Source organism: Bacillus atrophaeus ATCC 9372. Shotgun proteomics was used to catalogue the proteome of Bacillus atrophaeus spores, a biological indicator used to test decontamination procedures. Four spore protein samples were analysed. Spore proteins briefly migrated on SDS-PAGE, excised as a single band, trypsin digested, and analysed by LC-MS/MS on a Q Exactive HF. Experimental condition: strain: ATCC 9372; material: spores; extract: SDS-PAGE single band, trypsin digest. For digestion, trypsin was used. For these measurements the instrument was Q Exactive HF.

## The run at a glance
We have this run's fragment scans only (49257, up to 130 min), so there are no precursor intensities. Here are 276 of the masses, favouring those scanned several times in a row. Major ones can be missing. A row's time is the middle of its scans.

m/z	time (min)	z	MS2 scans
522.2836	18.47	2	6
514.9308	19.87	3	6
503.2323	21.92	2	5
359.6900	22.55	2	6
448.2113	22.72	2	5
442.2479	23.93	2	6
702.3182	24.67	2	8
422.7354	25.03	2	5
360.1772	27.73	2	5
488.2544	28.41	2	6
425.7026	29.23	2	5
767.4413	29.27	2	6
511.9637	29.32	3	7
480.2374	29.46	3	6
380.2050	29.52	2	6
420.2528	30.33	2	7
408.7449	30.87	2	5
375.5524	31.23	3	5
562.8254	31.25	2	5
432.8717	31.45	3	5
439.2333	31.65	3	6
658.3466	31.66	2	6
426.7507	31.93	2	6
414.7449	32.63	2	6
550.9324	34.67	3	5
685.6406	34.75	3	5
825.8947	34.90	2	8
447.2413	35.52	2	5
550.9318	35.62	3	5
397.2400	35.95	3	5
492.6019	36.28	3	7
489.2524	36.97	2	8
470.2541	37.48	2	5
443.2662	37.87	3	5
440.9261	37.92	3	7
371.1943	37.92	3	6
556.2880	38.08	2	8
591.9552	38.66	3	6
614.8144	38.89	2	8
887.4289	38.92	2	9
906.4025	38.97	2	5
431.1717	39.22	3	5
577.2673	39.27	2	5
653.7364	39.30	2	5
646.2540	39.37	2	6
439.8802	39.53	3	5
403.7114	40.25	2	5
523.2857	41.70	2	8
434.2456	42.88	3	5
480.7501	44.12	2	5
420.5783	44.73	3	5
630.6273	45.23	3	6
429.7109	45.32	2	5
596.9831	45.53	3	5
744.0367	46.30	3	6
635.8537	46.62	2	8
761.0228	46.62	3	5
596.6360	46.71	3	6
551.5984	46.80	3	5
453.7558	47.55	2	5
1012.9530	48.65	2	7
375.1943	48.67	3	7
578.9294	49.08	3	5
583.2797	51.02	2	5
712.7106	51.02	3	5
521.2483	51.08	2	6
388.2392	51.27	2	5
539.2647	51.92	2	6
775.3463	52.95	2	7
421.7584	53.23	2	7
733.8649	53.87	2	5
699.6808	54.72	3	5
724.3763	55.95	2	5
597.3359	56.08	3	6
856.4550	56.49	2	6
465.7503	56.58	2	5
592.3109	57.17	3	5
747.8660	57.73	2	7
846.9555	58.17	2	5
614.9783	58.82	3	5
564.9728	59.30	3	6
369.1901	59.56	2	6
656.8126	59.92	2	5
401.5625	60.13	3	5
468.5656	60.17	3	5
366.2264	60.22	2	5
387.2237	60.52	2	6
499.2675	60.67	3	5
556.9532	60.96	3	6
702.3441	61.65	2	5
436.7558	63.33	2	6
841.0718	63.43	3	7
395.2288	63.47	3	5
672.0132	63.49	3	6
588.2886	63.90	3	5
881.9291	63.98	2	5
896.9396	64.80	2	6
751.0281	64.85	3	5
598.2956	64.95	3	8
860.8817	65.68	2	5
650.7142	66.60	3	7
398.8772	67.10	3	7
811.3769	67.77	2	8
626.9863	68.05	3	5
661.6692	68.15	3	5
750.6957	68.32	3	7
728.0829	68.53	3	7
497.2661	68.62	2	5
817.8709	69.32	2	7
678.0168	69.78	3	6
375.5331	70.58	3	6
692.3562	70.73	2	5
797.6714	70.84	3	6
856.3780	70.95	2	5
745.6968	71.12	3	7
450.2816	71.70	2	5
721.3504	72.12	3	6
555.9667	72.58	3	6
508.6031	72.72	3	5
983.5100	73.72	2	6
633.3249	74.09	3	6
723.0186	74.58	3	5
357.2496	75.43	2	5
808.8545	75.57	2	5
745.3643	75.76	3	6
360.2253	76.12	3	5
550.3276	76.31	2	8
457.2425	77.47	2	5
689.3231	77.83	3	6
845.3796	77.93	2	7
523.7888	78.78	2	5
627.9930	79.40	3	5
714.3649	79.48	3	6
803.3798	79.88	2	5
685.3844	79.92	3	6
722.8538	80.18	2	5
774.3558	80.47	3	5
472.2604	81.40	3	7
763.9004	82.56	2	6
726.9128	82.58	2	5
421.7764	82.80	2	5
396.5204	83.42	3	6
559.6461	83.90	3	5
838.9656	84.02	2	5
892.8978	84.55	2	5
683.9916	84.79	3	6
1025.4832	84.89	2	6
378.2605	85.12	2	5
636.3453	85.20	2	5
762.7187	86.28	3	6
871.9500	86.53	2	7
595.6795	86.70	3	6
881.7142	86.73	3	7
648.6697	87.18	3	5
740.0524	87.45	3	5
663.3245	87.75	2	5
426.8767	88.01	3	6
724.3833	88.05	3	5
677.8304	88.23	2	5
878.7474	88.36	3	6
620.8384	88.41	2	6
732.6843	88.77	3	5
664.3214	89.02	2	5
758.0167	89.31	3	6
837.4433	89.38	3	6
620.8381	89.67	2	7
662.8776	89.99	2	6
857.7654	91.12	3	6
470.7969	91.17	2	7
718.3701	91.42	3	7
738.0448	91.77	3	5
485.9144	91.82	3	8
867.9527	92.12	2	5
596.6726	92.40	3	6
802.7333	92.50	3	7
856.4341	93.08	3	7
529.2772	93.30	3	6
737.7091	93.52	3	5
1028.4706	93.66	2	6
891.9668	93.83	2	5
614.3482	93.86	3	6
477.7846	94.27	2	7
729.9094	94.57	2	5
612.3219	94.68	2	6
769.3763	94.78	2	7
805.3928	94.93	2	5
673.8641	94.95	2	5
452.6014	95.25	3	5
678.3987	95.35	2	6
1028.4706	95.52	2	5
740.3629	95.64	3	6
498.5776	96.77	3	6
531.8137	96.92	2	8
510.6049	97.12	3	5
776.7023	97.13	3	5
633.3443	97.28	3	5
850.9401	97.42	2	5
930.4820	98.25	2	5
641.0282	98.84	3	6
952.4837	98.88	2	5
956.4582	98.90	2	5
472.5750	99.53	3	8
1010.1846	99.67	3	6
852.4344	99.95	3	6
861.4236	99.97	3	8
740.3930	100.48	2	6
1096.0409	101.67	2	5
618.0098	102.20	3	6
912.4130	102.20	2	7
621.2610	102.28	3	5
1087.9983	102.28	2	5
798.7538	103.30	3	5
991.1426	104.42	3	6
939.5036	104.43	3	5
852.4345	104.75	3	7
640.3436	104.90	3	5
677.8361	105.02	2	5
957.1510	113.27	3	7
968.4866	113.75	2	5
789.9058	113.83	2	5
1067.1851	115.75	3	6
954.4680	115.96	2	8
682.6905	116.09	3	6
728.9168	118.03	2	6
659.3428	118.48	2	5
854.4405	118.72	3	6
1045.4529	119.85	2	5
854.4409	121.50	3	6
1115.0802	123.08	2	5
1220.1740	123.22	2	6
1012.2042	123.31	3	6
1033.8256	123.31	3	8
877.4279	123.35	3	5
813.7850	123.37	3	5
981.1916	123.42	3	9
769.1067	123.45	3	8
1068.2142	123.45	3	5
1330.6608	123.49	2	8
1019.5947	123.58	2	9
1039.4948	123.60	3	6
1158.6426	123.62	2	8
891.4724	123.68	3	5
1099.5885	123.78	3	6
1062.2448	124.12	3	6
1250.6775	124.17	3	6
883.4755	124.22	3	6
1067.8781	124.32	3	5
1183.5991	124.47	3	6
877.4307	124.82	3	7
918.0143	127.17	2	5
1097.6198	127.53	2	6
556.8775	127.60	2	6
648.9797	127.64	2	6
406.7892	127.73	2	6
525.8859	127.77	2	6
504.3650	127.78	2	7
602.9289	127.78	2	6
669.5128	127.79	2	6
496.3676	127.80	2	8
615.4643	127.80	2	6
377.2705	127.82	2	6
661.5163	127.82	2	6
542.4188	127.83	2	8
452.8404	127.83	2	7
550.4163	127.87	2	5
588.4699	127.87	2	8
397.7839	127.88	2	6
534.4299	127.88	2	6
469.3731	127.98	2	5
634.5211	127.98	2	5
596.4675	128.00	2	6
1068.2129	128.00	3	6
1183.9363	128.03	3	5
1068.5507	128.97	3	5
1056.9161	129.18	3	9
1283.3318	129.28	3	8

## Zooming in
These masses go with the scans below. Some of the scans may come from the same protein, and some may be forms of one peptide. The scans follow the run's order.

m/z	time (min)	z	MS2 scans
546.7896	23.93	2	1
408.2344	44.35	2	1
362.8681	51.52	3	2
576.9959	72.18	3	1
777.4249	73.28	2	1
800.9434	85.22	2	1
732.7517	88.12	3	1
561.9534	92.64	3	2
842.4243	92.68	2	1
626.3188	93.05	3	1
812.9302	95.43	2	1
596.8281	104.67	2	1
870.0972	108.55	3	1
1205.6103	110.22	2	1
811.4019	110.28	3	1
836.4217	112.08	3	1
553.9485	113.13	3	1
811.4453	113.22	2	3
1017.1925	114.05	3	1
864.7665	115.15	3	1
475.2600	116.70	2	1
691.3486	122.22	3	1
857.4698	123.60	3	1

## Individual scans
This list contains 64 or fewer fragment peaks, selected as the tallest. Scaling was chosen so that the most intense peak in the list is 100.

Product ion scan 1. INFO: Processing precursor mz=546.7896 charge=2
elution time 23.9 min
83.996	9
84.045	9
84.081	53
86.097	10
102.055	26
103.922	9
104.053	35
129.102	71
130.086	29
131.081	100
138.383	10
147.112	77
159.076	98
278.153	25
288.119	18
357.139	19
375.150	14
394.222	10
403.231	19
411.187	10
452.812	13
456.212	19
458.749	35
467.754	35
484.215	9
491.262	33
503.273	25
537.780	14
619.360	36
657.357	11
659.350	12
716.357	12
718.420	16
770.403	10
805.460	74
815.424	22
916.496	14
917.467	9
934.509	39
Peak annotations: 84.045 -> E-H2O immonium, 84.081 -> K-NH3 immonium, 102.055 -> E immonium, 104.053 -> M immonium, 129.102 -> y(1)-H2O, 130.086 -> y(1)-NH3, 131.081 -> a(2), 147.112 -> y(1), 159.076 -> b(2), 278.153 -> y(2), 288.119 -> b(3), 357.139 -> b(4)-H2O, 375.150 -> b(4), 403.231 -> y(7)(2+), 456.212 -> b(5)-H2O, 458.749 -> y(8)-H2O(2+), 467.754 -> y(8)(2+), 491.262 -> y(4), 503.273 -> y(9)(2+), 537.780 -> p-H2O(2+), 619.360 -> y(5), 716.357 -> b(7), 718.420 -> y(6), 805.460 -> y(7), 815.424 -> b(8), 916.496 -> y(8)-H2O, 917.467 -> y(8)-NH3, 934.509 -> y(8)
Ranking:
1) SAESVKNVMK (confidence 0.99)
From: Malate dehydrogenase (mdh, A0ABM5M028)

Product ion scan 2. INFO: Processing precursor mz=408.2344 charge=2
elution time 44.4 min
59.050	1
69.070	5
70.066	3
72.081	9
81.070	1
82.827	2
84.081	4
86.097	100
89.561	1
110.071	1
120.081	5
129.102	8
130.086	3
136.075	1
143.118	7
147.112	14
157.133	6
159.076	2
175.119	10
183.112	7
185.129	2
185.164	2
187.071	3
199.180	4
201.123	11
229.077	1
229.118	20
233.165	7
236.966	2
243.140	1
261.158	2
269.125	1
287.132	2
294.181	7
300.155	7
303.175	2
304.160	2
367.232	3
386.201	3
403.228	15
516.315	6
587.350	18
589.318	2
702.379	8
Peak annotations: 72.081 -> V immonium, 86.097 -> L/I immonium, 157.133 -> internal AI-CO, 159.076 -> internal DA-CO, 175.119 -> y(1), 185.129 -> internal AI, 187.071 -> internal DA, 201.123 -> a(2), 229.118 -> b(2), 287.132 -> y(2)-NH3, 294.181 -> y(5)(2+), 300.155 -> b(3), 304.160 -> y(2), 386.201 -> y(3)-NH3, 403.228 -> y(3), 516.315 -> y(4), 587.350 -> y(5), 702.379 -> y(6)
Ranking:
1) IDAIVER (confidence 0.99)
From: Malate dehydrogenase (mdh, A0ABM5M028)

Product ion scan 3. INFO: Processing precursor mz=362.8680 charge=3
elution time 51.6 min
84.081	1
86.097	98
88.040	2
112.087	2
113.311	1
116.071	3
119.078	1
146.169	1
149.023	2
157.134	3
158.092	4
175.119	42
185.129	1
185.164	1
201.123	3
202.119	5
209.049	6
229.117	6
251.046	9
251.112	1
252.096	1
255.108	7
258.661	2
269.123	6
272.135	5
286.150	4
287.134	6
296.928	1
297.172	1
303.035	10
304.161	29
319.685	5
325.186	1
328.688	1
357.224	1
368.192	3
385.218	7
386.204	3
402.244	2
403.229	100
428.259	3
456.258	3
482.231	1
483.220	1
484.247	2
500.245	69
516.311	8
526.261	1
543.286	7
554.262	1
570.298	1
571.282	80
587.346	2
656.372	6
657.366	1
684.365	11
Relative to scan 2, this peptide measures about 271.13 Da heavier. Recurring here: scan 2's y(1), y(2), y(3), y(4) and y(5). Moved by the same mass: that scan's b(2) to 500.245 (b(4) here), b(3) to 571.282 (b(5) here).
Peak annotations: 86.097 -> L/I immonium, 88.040 -> a(1), 112.087 -> R-NH3 immonium, 157.134 -> internal AI-CO, 158.092 -> y(1)-NH3, 175.119 -> y(1), 185.129 -> internal AI, 201.123 -> internal ID-CO, 202.119 -> y(3)(2+), 229.117 -> internal ID, 255.108 -> b(2)-NH3, 258.661 -> y(4)(2+), 272.135 -> b(2), 286.150 -> y(2)-H2O, 287.134 -> y(2)-NH3, 304.161 -> y(2), 357.224 -> a(3), 368.192 -> b(3)-NH3, 385.218 -> b(3), 386.204 -> y(3)-NH3, 403.229 -> y(3), 456.258 -> internal RIDA, 482.231 -> b(4)-H2O, 483.220 -> b(4)-NH3, 500.245 -> b(4), 516.311 -> y(4), 543.286 -> a(5), 571.282 -> b(5), 587.346 -> y(5), 656.372 -> a(6), 684.365 -> b(6)
Ranking:
1) DRIDAIVER (confidence 0.99)
From: Malate dehydrogenase (mdh, A0ABM5M028)

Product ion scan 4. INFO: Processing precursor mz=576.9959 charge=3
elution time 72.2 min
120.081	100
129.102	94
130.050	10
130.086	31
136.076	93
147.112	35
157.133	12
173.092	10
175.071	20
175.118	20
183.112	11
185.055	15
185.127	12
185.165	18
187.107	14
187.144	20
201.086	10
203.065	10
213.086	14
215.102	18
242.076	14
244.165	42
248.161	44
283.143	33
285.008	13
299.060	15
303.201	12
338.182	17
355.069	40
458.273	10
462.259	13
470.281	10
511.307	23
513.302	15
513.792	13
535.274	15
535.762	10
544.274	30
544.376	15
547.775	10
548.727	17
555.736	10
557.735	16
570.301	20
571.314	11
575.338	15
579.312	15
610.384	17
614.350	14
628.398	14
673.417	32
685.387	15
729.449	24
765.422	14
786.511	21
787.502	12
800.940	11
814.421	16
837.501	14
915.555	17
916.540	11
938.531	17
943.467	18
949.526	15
Peak annotations: 129.102 -> y(1)-H2O, 130.086 -> y(1)-NH3, 147.112 -> y(1), 183.112 -> b(2)-NH3, 303.201 -> y(3), 458.273 -> y(8)(2+), 513.302 -> b(5), 513.792 -> y(9)-H2O(2+), 544.376 -> y(5), 571.314 -> p-NH3(3+), 614.350 -> b(6), 673.417 -> y(6), 685.387 -> b(7), 765.422 -> y(14)(2+), 786.511 -> y(7), 800.940 -> y(15)(2+), 814.421 -> b(8), 915.555 -> y(8), 943.467 -> b(9)
Ranking:
1) KAALETAEEIEKLGVK (confidence 0.99)
From: Enoyl-(Acyl carrier protein) reductase (BATR1942_01895, A0ABN3Z9M9)

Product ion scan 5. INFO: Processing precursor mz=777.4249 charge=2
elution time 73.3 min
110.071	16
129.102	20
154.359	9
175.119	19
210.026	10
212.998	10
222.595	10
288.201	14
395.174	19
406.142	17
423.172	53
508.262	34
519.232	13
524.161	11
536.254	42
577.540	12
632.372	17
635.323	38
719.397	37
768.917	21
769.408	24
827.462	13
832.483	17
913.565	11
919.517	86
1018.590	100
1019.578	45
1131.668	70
Peak annotations: 110.071 -> H immonium, 175.119 -> y(1), 288.201 -> y(2), 395.174 -> a(5), 406.142 -> b(5)-NH3, 423.172 -> b(5), 508.262 -> a(6), 519.232 -> b(6)-NH3, 536.254 -> b(6), 632.372 -> y(6), 635.323 -> b(7), 719.397 -> y(7), 768.917 -> p-NH3(2+), 832.483 -> y(8), 919.517 -> y(9), 1018.590 -> y(10), 1131.668 -> y(11)
Ranking:
1) NGGGHIVSISSLGSIR (confidence 0.99)
From: Enoyl-(Acyl carrier protein) reductase (BATR1942_01895, A0ABN3Z9M9)

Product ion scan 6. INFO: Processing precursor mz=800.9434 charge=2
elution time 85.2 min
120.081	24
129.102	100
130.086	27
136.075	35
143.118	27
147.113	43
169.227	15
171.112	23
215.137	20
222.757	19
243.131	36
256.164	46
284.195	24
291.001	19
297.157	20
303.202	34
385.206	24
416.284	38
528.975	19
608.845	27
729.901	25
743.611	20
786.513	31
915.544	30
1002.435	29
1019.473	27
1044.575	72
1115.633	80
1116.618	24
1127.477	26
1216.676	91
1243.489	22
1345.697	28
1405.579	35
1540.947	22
Compared with scan 4, the neutral mass is about 128.09 Da lighter. Recurring here: scan 4's y(1), y(3), y(7) and y(8). Moved by the same mass: that scan's b(5) to 385.206 (b(4) here), y(5) to 416.284 (y(4) here).
Peak annotations: 129.102 -> y(1)-H2O, 130.086 -> y(1)-NH3, 143.118 -> internal LG-CO, 147.113 -> y(1), 171.112 -> internal LG, 215.137 -> internal LE-CO, 243.131 -> internal LE, 256.164 -> b(3), 303.202 -> y(3), 385.206 -> b(4), 416.284 -> y(4), 608.845 -> y(11)(2+), 729.901 -> y(13)(2+), 786.513 -> y(7), 915.544 -> y(8), 1044.575 -> y(9), 1115.633 -> y(10), 1216.676 -> y(11), 1345.697 -> y(12)
Ranking:
1) AALETAEEIEKLGVK (confidence 0.99)
From: Enoyl-(Acyl carrier protein) reductase (BATR1942_01895, A0ABN3Z9M9)

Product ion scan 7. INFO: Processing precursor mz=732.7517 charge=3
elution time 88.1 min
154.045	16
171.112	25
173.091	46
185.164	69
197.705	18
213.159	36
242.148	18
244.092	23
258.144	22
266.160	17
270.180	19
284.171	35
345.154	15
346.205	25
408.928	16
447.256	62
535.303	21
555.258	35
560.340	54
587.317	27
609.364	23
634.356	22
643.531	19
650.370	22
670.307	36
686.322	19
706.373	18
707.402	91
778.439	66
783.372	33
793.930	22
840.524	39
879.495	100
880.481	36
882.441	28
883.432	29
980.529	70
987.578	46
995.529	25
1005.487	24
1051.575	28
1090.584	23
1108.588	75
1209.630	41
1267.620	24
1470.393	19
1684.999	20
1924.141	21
Peak annotations: 171.112 -> internal IG, 173.091 -> internal AT, 185.164 -> internal VI-CO, 213.159 -> internal VI, 242.148 -> internal IGA, 258.144 -> y(2)-NH3, 270.180 -> internal VIG, 346.205 -> y(3), 447.256 -> y(4), 560.340 -> y(5), 650.370 -> b(14)-H2O(2+), 707.402 -> y(6), 778.439 -> y(7), 840.524 -> b(9), 879.495 -> y(8), 980.529 -> y(9), 987.578 -> b(10), 1051.575 -> y(10), 1090.584 -> y(11)-H2O, 1108.588 -> y(11), 1209.630 -> y(12)
Ranking:
1) KKVSVIGAGFTGATTAFLTAQK (confidence 0.99)
From: Malate dehydrogenase (mdh, A0ABM5M028)

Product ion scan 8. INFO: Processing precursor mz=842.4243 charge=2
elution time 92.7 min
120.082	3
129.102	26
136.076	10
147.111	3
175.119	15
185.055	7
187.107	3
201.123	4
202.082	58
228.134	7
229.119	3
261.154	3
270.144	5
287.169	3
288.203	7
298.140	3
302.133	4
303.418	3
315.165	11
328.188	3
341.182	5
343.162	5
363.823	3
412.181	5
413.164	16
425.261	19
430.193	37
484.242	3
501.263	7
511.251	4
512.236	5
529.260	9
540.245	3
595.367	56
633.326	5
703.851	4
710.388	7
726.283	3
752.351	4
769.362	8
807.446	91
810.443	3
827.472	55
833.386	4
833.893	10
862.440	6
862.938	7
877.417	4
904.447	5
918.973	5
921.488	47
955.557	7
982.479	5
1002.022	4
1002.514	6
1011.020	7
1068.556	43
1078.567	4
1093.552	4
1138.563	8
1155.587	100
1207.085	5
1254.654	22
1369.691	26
Peak annotations: 120.082 -> F immonium, 175.119 -> y(1), 185.055 -> b(2)-NH3, 187.107 -> internal VS, 201.123 -> internal LD-CO, 202.082 -> b(2), 228.134 -> internal NL, 229.119 -> internal LD, 287.169 -> a(3), 288.203 -> y(2), 298.140 -> b(3)-NH3, 302.133 -> internal DVS, 315.165 -> b(3), 328.188 -> internal LDV, 343.162 -> internal NLD, 412.181 -> b(4)-H2O, 413.164 -> b(4)-NH3, 425.261 -> y(3), 430.193 -> b(4), 501.263 -> a(5), 511.251 -> b(5)-H2O, 512.236 -> b(5)-NH3, 529.260 -> b(5), 595.367 -> y(5), 710.388 -> y(6), 807.446 -> y(7), 921.488 -> y(8), 1068.556 -> y(9), 1138.563 -> y(10)-NH3, 1155.587 -> y(10), 1254.654 -> y(11), 1369.691 -> y(12)
Ranking:
1) SNLDVSFNPDGIHIR (confidence 0.99)
From: Inner spore coat protein (BATR1942_13715, A0ABM5M0W4)

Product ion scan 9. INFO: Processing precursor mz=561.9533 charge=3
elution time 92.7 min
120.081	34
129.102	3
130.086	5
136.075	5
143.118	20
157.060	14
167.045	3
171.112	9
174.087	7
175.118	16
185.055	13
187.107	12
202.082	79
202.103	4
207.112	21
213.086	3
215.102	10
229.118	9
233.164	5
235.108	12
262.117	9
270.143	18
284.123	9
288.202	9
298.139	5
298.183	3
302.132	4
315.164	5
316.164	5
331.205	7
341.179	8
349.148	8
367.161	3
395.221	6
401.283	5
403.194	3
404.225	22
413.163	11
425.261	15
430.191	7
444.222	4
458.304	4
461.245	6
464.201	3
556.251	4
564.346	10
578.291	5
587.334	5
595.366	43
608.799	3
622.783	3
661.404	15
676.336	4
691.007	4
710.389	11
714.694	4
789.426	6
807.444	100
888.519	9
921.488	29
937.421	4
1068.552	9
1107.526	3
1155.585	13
The same neutral mass as scan 8, at another charge and at about the same time. Shared peaks include scan 8's y(2), y(3), y(5), y(6), y(7), y(8), y(9) and y(10).
Peak annotations: 120.081 -> F immonium, 143.118 -> internal GI-CO, 171.112 -> internal GI, 174.087 -> a(2), 175.118 -> y(1), 185.055 -> b(2)-NH3, 187.107 -> internal VS, 202.082 -> b(2), 207.112 -> internal SF-CO, 213.086 -> internal PD, 215.102 -> internal DV, 229.118 -> internal LD, 235.108 -> internal SF, 262.117 -> internal FN, 284.123 -> internal DVS-H2O, 288.202 -> y(2), 298.139 -> b(3)-NH3, 298.183 -> y(5)(2+), 302.132 -> internal DVS, 315.164 -> b(3), 349.148 -> internal SFN, 395.221 -> y(7)-H2O(2+), 404.225 -> y(7)(2+), 413.163 -> b(4)-NH3, 425.261 -> y(3), 430.191 -> b(4), 461.245 -> y(8)(2+), 578.291 -> y(10)(2+), 595.366 -> y(5), 676.336 -> y(12)-H2O(2+), 710.389 -> y(6), 789.426 -> y(7)-H2O, 807.444 -> y(7), 921.488 -> y(8), 1068.552 -> y(9), 1155.585 -> y(10)
Ranking:
1) SNLDVSFNPDGIHIR (confidence 0.99)
From: Inner spore coat protein (BATR1942_13715, A0ABM5M0W4)

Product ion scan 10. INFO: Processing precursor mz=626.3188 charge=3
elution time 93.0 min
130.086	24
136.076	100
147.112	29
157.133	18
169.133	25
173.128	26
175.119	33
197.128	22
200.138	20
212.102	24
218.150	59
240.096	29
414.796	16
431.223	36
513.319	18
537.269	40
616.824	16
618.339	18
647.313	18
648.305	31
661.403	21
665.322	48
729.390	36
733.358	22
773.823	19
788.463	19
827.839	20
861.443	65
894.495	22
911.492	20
Peak annotations: 130.086 -> y(1)-NH3, 147.112 -> y(1), 169.133 -> internal PV-CO, 197.128 -> internal PV, 200.138 -> y(2)-H2O, 218.150 -> y(2), 431.223 -> y(8)(2+), 537.269 -> y(5), 647.313 -> y(6)-H2O, 648.305 -> y(6)-NH3, 665.322 -> y(6), 729.390 -> b(7), 861.443 -> y(8)
Ranking:
1) GKALDMLEASPVQGFDAK (confidence 0.90)
From: Malate dehydrogenase (mdh, A0ABM5M028)

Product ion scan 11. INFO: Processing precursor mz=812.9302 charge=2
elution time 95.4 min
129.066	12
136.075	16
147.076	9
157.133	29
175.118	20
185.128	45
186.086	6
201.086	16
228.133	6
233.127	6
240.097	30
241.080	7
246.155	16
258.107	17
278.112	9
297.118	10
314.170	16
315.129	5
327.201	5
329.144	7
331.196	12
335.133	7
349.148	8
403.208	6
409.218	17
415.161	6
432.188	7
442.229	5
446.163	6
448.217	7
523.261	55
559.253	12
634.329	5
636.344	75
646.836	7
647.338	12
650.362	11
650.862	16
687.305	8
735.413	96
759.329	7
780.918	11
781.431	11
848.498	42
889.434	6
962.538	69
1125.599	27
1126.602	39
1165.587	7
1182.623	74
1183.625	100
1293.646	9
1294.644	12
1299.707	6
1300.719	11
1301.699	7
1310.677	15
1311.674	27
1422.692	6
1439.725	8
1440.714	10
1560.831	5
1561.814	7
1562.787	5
Peak annotations: 136.075 -> Y immonium, 157.133 -> a(2), 175.118 -> y(1), 185.128 -> b(2), 186.086 -> internal QG, 201.086 -> internal AE, 228.133 -> internal NI, 240.097 -> internal EQ-H2O, 246.155 -> y(2), 258.107 -> internal EQ, 278.112 -> internal YN, 297.118 -> internal EQG-H2O, 314.170 -> b(3), 315.129 -> internal EQG, 327.201 -> internal NIV, 329.144 -> internal AEQ, 335.133 -> internal GYN, 349.148 -> internal QGY, 409.218 -> y(3), 442.229 -> b(4), 448.217 -> internal GYNI, 523.261 -> y(4), 636.344 -> y(5), 735.413 -> y(6), 759.329 -> b(7)-NH3, 848.498 -> y(7), 889.434 -> b(8), 962.538 -> y(8), 1125.599 -> y(9), 1126.602 -> y(9) iso1, 1165.587 -> y(10)-NH3, 1182.623 -> y(10), 1183.625 -> y(10) iso1, 1293.646 -> y(11)-NH3, 1294.644 -> y(11)-NH3 iso1, 1310.677 -> y(11), 1311.674 -> y(11) iso1, 1422.692 -> y(12)-NH3, 1439.725 -> y(12)
Ranking:
1) LAEQGYNIVINYAR selected as M+1 (confidence 0.99)
From: Enoyl-(Acyl carrier protein) reductase (BATR1942_01895, A0ABN3Z9M9)

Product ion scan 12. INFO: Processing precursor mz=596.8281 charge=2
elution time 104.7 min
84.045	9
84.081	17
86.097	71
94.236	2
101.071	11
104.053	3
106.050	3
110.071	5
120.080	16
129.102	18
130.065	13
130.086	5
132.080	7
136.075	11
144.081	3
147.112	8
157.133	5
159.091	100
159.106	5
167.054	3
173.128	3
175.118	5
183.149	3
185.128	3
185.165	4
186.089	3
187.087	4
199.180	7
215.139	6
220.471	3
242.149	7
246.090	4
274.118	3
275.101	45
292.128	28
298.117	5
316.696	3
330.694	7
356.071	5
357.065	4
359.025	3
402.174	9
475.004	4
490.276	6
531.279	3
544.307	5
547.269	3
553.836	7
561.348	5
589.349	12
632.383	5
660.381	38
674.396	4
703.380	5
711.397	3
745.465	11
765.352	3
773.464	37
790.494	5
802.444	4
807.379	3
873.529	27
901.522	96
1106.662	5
Peak annotations: 84.045 -> Q-NH3 immonium, 86.097 -> L/I immonium, 101.071 -> Q immonium, 106.050 -> y(1), 120.080 -> F immonium, 157.133 -> internal AL-CO, 159.091 -> W immonium, 185.128 -> internal AL, 242.149 -> internal LQ, 274.118 -> y(2)-H2O, 292.128 -> y(2), 330.694 -> b(6)(2+), 402.174 -> y(3)-H2O, 490.276 -> b(4), 544.307 -> b(9)(2+), 561.348 -> a(5), 589.349 -> b(5), 632.383 -> a(6), 660.381 -> b(6), 703.380 -> y(6), 745.465 -> a(7), 773.464 -> b(7), 802.444 -> y(7), 873.529 -> a(8), 901.522 -> b(8)
Ranking:
1) SRFVVALQWS (confidence 0.99)
From: Inner spore coat protein (BATR1942_13715, A0ABM5M0W4)

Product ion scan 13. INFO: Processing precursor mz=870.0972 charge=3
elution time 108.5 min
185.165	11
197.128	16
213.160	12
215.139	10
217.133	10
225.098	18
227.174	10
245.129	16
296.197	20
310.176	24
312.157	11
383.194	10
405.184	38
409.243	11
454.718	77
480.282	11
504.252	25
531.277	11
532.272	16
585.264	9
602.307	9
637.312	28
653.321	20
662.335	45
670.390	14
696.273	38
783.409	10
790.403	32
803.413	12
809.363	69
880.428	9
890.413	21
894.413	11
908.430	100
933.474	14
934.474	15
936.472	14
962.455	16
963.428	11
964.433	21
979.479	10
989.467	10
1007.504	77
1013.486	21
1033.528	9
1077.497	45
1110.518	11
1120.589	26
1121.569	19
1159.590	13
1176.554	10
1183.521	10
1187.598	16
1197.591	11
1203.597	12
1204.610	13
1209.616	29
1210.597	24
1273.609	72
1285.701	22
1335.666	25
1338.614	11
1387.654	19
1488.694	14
Peak annotations: 185.165 -> internal VI-CO, 197.128 -> internal PV, 213.160 -> internal VI, 215.139 -> internal LT, 225.098 -> b(2), 310.176 -> y(2), 312.157 -> internal PVD, 383.194 -> internal PVDA, 405.184 -> b(7)(2+), 409.243 -> y(3), 454.718 -> b(8)(2+), 480.282 -> y(4), 504.252 -> b(9)(2+), 602.307 -> b(11)-H2O(2+), 637.312 -> y(11)(2+), 696.273 -> b(6), 809.363 -> b(7), 880.428 -> a(8), 890.413 -> b(8)-H2O, 908.430 -> b(8), 962.455 -> y(8), 1007.504 -> b(9), 1077.497 -> y(9), 1120.589 -> b(10), 1176.554 -> y(10), 1203.597 -> b(11)-H2O, 1204.610 -> b(11)-H2O iso1, 1209.616 -> y(11)-CH4SO, 1273.609 -> y(11), 1335.666 -> b(12), 1387.654 -> y(12), 1488.694 -> y(13)
Ranking:
1) HSPDC[+57.0215]VIVVLTNPVDAM[+15.9949]TYAVYK (confidence 0.99)
From: Malate dehydrogenase (mdh, A0ABM5M028)

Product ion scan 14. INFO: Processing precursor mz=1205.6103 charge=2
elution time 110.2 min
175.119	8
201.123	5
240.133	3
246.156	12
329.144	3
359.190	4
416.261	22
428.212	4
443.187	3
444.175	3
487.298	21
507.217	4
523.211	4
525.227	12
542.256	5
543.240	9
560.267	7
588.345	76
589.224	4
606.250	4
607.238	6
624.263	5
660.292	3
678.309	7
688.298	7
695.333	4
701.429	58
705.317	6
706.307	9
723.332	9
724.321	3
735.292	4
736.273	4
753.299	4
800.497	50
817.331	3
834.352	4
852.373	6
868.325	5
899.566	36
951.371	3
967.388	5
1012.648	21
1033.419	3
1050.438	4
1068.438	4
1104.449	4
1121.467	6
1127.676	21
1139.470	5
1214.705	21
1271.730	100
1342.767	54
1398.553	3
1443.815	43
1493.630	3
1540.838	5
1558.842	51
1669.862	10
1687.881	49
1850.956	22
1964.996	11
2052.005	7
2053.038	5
Peak annotations: 175.119 -> y(1), 201.123 -> b(2), 240.133 -> b(3)-H2O, 246.156 -> y(2), 359.190 -> b(4), 416.261 -> y(4), 428.212 -> b(5)-H2O, 487.298 -> y(5), 542.256 -> b(6)-H2O, 543.240 -> b(6)-NH3, 560.267 -> b(6), 588.345 -> y(6), 695.333 -> a(7), 701.429 -> y(7), 705.317 -> b(7)-H2O, 706.307 -> b(7)-NH3, 723.332 -> b(7), 800.497 -> y(8), 852.373 -> b(8), 899.566 -> y(9), 1012.648 -> y(10), 1050.438 -> b(10)-H2O, 1068.438 -> b(10), 1121.467 -> b(11)-H2O, 1127.676 -> y(11), 1214.705 -> y(12), 1271.730 -> y(13), 1342.767 -> y(14), 1398.553 -> b(14), 1443.815 -> y(15), 1493.630 -> b(15)-H2O, 1540.838 -> y(16)-H2O, 1558.842 -> y(16), 1669.862 -> y(17)-H2O, 1687.881 -> y(17), 1850.956 -> y(18), 1964.996 -> y(19)
Ranking:
1) VTGTSNYEDTAGSDIVVITAGIAR (confidence 0.99)
From: Malate dehydrogenase (mdh, A0ABM5M028)

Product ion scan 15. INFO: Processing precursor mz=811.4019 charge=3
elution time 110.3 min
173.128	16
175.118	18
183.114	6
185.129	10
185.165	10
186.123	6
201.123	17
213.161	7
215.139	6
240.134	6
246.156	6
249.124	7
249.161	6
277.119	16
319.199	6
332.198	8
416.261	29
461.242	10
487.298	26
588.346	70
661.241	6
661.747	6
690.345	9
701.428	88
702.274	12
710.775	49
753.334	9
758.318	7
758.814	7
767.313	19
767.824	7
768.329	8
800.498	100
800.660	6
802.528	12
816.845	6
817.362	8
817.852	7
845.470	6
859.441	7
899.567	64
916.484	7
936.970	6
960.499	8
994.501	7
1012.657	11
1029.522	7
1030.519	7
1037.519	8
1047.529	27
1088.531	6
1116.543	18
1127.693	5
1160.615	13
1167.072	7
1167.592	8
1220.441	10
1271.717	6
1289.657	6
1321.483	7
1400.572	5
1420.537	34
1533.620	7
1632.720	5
Relative to scan 14, this peptide measures about 21.98 Da heavier. The peaks in common include that scan's y(5), y(6), y(7), y(8), y(9), y(10), y(11) and y(13). Shifted by that mass: scan 14's b(14) to 1420.537.
Peak annotations: 173.128 -> a(2), 175.118 -> y(1), 183.114 -> b(2)-H2O, 185.129 -> internal IA, 185.165 -> internal IV-CO, 201.123 -> b(2), 213.161 -> internal IV, 215.139 -> internal IT, 240.134 -> b(3)-H2O, 246.156 -> y(2), 416.261 -> y(4), 487.298 -> y(5), 588.346 -> y(6), 701.428 -> y(7), 800.498 -> y(8), 899.567 -> y(9), 936.970 -> y(18)(2+), 1012.657 -> y(10), 1037.519 -> y(20)(2+), 1116.543 -> y(22)(2+), 1127.693 -> y(11), 1167.072 -> y(23)(2+), 1271.717 -> y(13), 1420.537 -> b(14), 1533.620 -> b(15), 1632.720 -> b(16)
Ranking:
1) VTGTSNYEDTAGSDIVVITAGIAR + a sodium ion in place of a proton (+21.982 Da) (site open) (confidence 0.90)
From: Malate dehydrogenase (mdh, A0ABM5M028)

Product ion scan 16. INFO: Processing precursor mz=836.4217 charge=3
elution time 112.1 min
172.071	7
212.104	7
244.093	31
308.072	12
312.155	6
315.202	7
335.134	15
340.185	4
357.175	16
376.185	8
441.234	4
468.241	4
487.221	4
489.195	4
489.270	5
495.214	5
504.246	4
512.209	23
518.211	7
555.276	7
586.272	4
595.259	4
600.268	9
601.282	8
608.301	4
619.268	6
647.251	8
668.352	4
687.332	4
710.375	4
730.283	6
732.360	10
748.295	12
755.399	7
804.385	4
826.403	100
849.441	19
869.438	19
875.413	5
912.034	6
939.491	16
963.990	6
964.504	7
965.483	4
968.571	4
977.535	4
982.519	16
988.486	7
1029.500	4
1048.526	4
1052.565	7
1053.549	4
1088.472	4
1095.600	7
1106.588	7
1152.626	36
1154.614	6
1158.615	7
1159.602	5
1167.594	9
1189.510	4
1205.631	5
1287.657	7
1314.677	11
Peak annotations: nothing assigned
Ranking: no peptide assigned

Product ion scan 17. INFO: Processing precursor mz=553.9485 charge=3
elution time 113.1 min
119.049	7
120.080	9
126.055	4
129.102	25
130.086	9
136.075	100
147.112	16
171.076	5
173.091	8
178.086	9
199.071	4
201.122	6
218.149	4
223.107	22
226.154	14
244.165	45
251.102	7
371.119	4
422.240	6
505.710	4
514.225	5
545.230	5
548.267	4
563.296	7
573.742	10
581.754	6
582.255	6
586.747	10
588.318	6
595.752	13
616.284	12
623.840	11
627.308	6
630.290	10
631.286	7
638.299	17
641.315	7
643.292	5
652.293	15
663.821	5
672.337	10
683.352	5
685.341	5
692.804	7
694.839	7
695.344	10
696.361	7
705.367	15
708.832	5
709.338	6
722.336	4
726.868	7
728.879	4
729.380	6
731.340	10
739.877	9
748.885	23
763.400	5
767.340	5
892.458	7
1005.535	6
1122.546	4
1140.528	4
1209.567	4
Peak annotations: 129.102 -> y(1)-H2O, 130.086 -> y(1)-NH3, 136.075 -> Y immonium, 147.112 -> y(1), 223.107 -> a(2), 226.154 -> y(2)-H2O, 244.165 -> y(2), 251.102 -> b(2), 548.267 -> p-NH3(3+), 588.318 -> y(11)(2+), 623.840 -> y(12)(2+), 696.361 -> y(13)-H2O(2+), 705.367 -> y(13)(2+), 739.877 -> y(14)-H2O(2+), 748.885 -> y(14)(2+)
Ranking:
1) YSYAGGIPLETLIPK and a calcium ion in place of two protons (+37.947 Da), position not fixed by the fragments (confidence 0.40)
From: Malate dehydrogenase (mdh, A0ABM5M028), if the peptide is right

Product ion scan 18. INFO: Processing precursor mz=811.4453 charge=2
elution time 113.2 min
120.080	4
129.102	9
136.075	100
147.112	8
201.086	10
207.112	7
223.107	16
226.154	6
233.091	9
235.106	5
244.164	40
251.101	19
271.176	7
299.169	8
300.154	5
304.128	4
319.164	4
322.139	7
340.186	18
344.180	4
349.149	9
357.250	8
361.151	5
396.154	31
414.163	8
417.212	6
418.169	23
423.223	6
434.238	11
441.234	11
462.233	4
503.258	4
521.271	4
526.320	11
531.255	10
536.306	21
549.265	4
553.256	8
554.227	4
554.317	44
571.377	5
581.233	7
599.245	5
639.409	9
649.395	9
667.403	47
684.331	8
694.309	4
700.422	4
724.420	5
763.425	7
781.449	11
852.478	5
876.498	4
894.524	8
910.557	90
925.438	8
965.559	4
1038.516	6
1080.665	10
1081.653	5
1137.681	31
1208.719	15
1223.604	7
Peak annotations: 129.102 -> y(1)-H2O, 136.075 -> Y immonium, 147.112 -> y(1), 207.112 -> internal YA-CO, 223.107 -> a(2), 226.154 -> y(2)-H2O, 233.091 -> b(2)-H2O, 235.106 -> internal YA, 244.164 -> y(2), 251.101 -> b(2), 299.169 -> internal AGGI, 304.128 -> internal SYA-H2O, 322.139 -> internal SYA, 340.186 -> internal PLE, 344.180 -> internal LET, 349.149 -> internal YAGG, 357.250 -> y(3), 396.154 -> b(3)-H2O, 414.163 -> b(3), 441.234 -> internal PLET, 554.317 -> internal PLETL, 571.377 -> y(5), 581.233 -> b(6)-H2O, 599.245 -> b(6), 667.403 -> internal PLETLI, 694.309 -> b(7)-H2O, 700.422 -> y(6), 910.557 -> y(8), 1080.665 -> y(10), 1137.681 -> y(11), 1208.719 -> y(12)
Ranking:
1) YSYAGGIPLETLIPK (confidence 0.99)
From: Malate dehydrogenase (mdh, A0ABM5M028)

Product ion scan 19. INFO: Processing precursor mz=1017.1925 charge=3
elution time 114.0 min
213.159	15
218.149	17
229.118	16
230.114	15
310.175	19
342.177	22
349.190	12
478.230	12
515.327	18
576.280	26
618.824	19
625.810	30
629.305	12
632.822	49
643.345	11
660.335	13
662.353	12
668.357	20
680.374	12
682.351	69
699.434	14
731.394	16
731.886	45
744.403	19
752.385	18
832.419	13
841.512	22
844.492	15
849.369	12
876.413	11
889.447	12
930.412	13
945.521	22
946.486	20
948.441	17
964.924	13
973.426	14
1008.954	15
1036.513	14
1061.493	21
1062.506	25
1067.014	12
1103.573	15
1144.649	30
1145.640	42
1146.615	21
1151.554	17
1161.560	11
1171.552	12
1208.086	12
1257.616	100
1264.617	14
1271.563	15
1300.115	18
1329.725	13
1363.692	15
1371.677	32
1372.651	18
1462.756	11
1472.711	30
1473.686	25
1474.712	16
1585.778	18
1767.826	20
Peak annotations: 213.159 -> internal IV, 229.118 -> b(2), 310.175 -> y(2), 576.280 -> b(10)(2+), 629.305 -> y(11)(2+), 632.822 -> b(11)(2+), 643.345 -> y(5), 662.353 -> b(6)-H2O, 680.374 -> b(6), 682.351 -> b(12)(2+), 731.886 -> b(13)(2+), 744.403 -> y(6), 946.486 -> y(8), 1061.493 -> y(9), 1151.554 -> b(10), 1257.616 -> y(11), 1264.617 -> b(11), 1363.692 -> b(12), 1371.677 -> y(12), 1462.756 -> b(13), 1472.711 -> y(13), 1585.778 -> y(14)
Ranking:
1) DIVKHSPDC[+57.0215]VIVVLTNPVDAMTYAVYK selected as M+2 (confidence 0.95)
From: Malate dehydrogenase (mdh, A0ABM5M028)

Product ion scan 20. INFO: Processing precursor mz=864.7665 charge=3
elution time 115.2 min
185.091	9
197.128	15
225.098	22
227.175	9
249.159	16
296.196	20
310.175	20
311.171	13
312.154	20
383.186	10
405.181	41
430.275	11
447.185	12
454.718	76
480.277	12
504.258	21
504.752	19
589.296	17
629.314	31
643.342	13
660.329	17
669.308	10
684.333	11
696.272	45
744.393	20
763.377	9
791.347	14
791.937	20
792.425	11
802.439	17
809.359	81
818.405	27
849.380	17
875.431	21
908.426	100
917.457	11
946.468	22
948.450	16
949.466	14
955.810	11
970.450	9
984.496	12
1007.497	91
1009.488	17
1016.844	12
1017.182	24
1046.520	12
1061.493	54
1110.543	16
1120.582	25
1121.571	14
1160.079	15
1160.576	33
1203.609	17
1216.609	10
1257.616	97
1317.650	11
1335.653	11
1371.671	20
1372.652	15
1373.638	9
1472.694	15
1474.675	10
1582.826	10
Compared with scan 13, the neutral mass is about 15.99 Da lighter. Recurring here: scan 13's b(8), b(8)(2+), b(9), b(9)(2+), b(10), b(12), y(2) and y(4). Moved by the same mass, divided by the ion's charge: that scan's y(8) to 946.468, y(9) to 1061.493, y(10) to 1160.576, y(11) to 1257.616, y(11)(2+) to 629.314.
Peak annotations: 185.091 -> internal SP, 197.128 -> internal PV, 225.098 -> b(2), 310.175 -> y(2), 311.171 -> internal NPV, 312.154 -> internal PVD, 405.181 -> b(7)(2+), 454.718 -> b(8)(2+), 480.277 -> y(4), 504.258 -> b(9)(2+), 629.314 -> y(11)(2+), 643.342 -> y(5), 684.333 -> internal PDC[+57.0215]VIV, 696.272 -> b(6), 744.393 -> y(6), 791.347 -> b(7)-H2O, 809.359 -> b(7), 875.431 -> y(7), 908.426 -> b(8), 946.468 -> y(8), 1007.497 -> b(9), 1061.493 -> y(9), 1120.582 -> b(10), 1160.576 -> y(10), 1203.609 -> b(11)-H2O, 1257.616 -> y(11), 1317.650 -> b(12)-H2O, 1335.653 -> b(12), 1371.671 -> y(12), 1472.694 -> y(13)
Ranking:
1) HSPDC[+57.0215]VIVVLTNPVDAMTYAVYK (confidence 0.99)
From: Malate dehydrogenase (mdh, A0ABM5M028)

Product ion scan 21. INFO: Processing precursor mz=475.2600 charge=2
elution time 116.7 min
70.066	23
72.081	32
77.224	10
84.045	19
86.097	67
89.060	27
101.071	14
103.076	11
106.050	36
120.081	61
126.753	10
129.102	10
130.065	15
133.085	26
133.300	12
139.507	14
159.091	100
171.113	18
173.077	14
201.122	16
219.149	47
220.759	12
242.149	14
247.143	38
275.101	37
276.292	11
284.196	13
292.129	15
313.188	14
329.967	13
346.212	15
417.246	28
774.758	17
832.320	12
Compared with scan 12, this peptide measures about 243.14 Da lighter. Shared peaks include that scan's y(1) and y(2). Shifted by that mass: scan 12's b(4) to 247.143 (b(2) here), b(5) to 346.212 (b(3) here), b(6) to 417.246 (b(4) here).
Peak annotations: 72.081 -> V immonium, 84.045 -> Q-NH3 immonium, 86.097 -> L/I immonium, 101.071 -> Q immonium, 106.050 -> y(1), 120.081 -> F immonium, 159.091 -> W immonium, 171.113 -> internal VA, 219.149 -> a(2), 242.149 -> internal LQ, 247.143 -> b(2), 284.196 -> internal VAL, 292.129 -> y(2), 313.188 -> internal ALQ, 346.212 -> b(3), 417.246 -> b(4)
Ranking:
1) FVVALQWS (confidence 0.99)
From: Inner spore coat protein (BATR1942_13715, A0ABM5M0W4)

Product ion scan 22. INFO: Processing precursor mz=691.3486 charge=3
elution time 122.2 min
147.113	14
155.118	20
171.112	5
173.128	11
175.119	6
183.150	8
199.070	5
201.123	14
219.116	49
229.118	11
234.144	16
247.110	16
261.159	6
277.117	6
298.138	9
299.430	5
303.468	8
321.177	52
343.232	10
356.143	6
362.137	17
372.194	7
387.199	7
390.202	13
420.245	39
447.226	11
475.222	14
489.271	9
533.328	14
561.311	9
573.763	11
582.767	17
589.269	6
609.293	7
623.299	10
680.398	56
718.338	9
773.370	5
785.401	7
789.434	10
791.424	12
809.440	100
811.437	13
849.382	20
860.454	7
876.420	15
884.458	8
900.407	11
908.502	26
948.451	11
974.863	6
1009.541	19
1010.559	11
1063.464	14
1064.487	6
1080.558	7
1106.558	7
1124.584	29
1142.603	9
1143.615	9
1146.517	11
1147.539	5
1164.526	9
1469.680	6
Peak annotations: 147.113 -> y(1), 173.128 -> internal TV-CO, 201.123 -> internal TV, 219.116 -> a(2), 229.118 -> internal DI, 234.144 -> y(2), 247.110 -> b(2), 261.159 -> internal FL, 277.117 -> internal EF, 298.138 -> b(3)-CH4SO, 321.177 -> y(3), 362.137 -> b(3), 372.194 -> internal EFL-H2O, 390.202 -> internal EFL, 420.245 -> y(4), 447.226 -> a(4), 475.222 -> b(4), 489.271 -> internal VEFL, 533.328 -> y(5), 573.763 -> b(10)-H2O(2+), 582.767 -> b(10)(2+), 623.299 -> b(11)-H2O(2+), 680.398 -> y(6), 718.338 -> b(6), 791.424 -> y(7)-H2O, 809.440 -> y(7), 849.382 -> b(7), 884.458 -> b(8)-CH4SO, 908.502 -> y(8), 948.451 -> b(8), 1124.584 -> y(10), 1146.517 -> b(10)-H2O, 1164.526 -> b(10)
Ranking:
1) M[+15.9949]VDIKDMVDTVEFLVSSK (confidence 0.99)
From: Enoyl-(Acyl carrier protein) reductase (BATR1942_01895, A0ABN3Z9M9)

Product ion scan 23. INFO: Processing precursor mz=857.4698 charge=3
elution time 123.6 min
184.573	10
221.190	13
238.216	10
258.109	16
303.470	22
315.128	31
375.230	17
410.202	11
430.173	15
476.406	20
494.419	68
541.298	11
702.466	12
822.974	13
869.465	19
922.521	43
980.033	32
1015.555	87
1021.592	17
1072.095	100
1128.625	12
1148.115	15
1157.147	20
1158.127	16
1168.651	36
Peak annotations: 258.109 -> b(3), 315.128 -> b(4), 410.202 -> b(5)-H2O, 541.298 -> b(6), 822.974 -> y(15)(2+), 922.521 -> y(17)(2+), 980.033 -> y(18)(2+), 1015.555 -> y(19)(2+), 1072.095 -> y(20)(2+), 1128.625 -> y(21)(2+), 1157.147 -> y(22)(2+)
Ranking:
1) DAAGLLADAQLVIYGIAASPELSRR (confidence 0.90)
From: Inner spore coat protein (BATR1942_13715, A0ABM5M0W4)

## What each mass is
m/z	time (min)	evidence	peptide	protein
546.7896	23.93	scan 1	SAESVKNVMK	mdh
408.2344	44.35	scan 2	IDAIVER	mdh
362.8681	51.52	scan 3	DRIDAIVER	mdh
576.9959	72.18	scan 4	KAALETAEEIEKLGVK	Enoyl-(Acyl carrier protein) reductase (A0ABN3Z9M9)
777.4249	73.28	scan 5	NGGGHIVSISSLGSIR	Enoyl-(Acyl carrier protein) reductase (A0ABN3Z9M9)
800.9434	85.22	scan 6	AALETAEEIEKLGVK	Enoyl-(Acyl carrier protein) reductase (A0ABN3Z9M9)
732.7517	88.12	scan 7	KKVSVIGAGFTGATTAFLTAQK	mdh
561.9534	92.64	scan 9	SNLDVSFNPDGIHIR	Inner spore coat protein (A0ABM5M0W4)
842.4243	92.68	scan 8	SNLDVSFNPDGIHIR	Inner spore coat protein (A0ABM5M0W4)
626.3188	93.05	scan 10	GKALDMLEASPVQGFDAK	mdh
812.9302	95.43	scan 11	LAEQGYNIVINYAR selected as M+1	Enoyl-(Acyl carrier protein) reductase (A0ABN3Z9M9)
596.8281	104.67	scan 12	SRFVVALQWS	Inner spore coat protein (A0ABM5M0W4)
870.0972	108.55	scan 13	HSPDC[+57.0215]VIVVLTNPVDAM[+15.9949]TYAVYK	mdh
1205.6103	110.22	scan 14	VTGTSNYEDTAGSDIVVITAGIAR	mdh
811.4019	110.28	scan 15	VTGTSNYEDTAGSDIVVITAGIAR with a sodium ion in place of a proton (+21.982 Da); the site is not settled	mdh
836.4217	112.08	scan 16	unassigned	-
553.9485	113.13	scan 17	YSYAGGIPLETLIPK with a calcium ion in place of two protons (+37.947 Da); the site is not settled (only a guess)	mdh, if the peptide is right
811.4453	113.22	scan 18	YSYAGGIPLETLIPK	mdh
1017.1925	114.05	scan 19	DIVKHSPDC[+57.0215]VIVVLTNPVDAMTYAVYK selected as M+2	mdh
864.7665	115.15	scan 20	HSPDC[+57.0215]VIVVLTNPVDAMTYAVYK	mdh
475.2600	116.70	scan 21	FVVALQWS	Inner spore coat protein (A0ABM5M0W4)
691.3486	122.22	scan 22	M[+15.9949]VDIKDMVDTVEFLVSSK	Enoyl-(Acyl carrier protein) reductase (A0ABN3Z9M9)
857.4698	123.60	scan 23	DAAGLLADAQLVIYGIAASPELSRR	Inner spore coat protein (A0ABM5M0W4)

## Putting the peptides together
- Scans 1, 2, 3, 7, 10, 13, 14, 15, 18, 19 and 20: 9 peptides of Malate dehydrogenase (mdh, A0ABM5M028). These scans cover residues 6-27, 46-87, 110-136, 190-213 and 300-309 of its 312 residues. Scan 17 may belong here too.
- Scans 4, 5, 6, 11 and 22: 5 peptides of Enoyl-(Acyl carrier protein) reductase (BATR1942_01895, A0ABN3Z9M9). These scans cover residues 24-37, 40-55, 131-146 and 214-231 of its 250 residues.
- Scans 8, 9, 12, 21 and 23: 4 peptides of Inner spore coat protein (BATR1942_13715, A0ABM5M0W4). These scans cover residues 42-66, 90-104 and 110-119 of its 119 residues.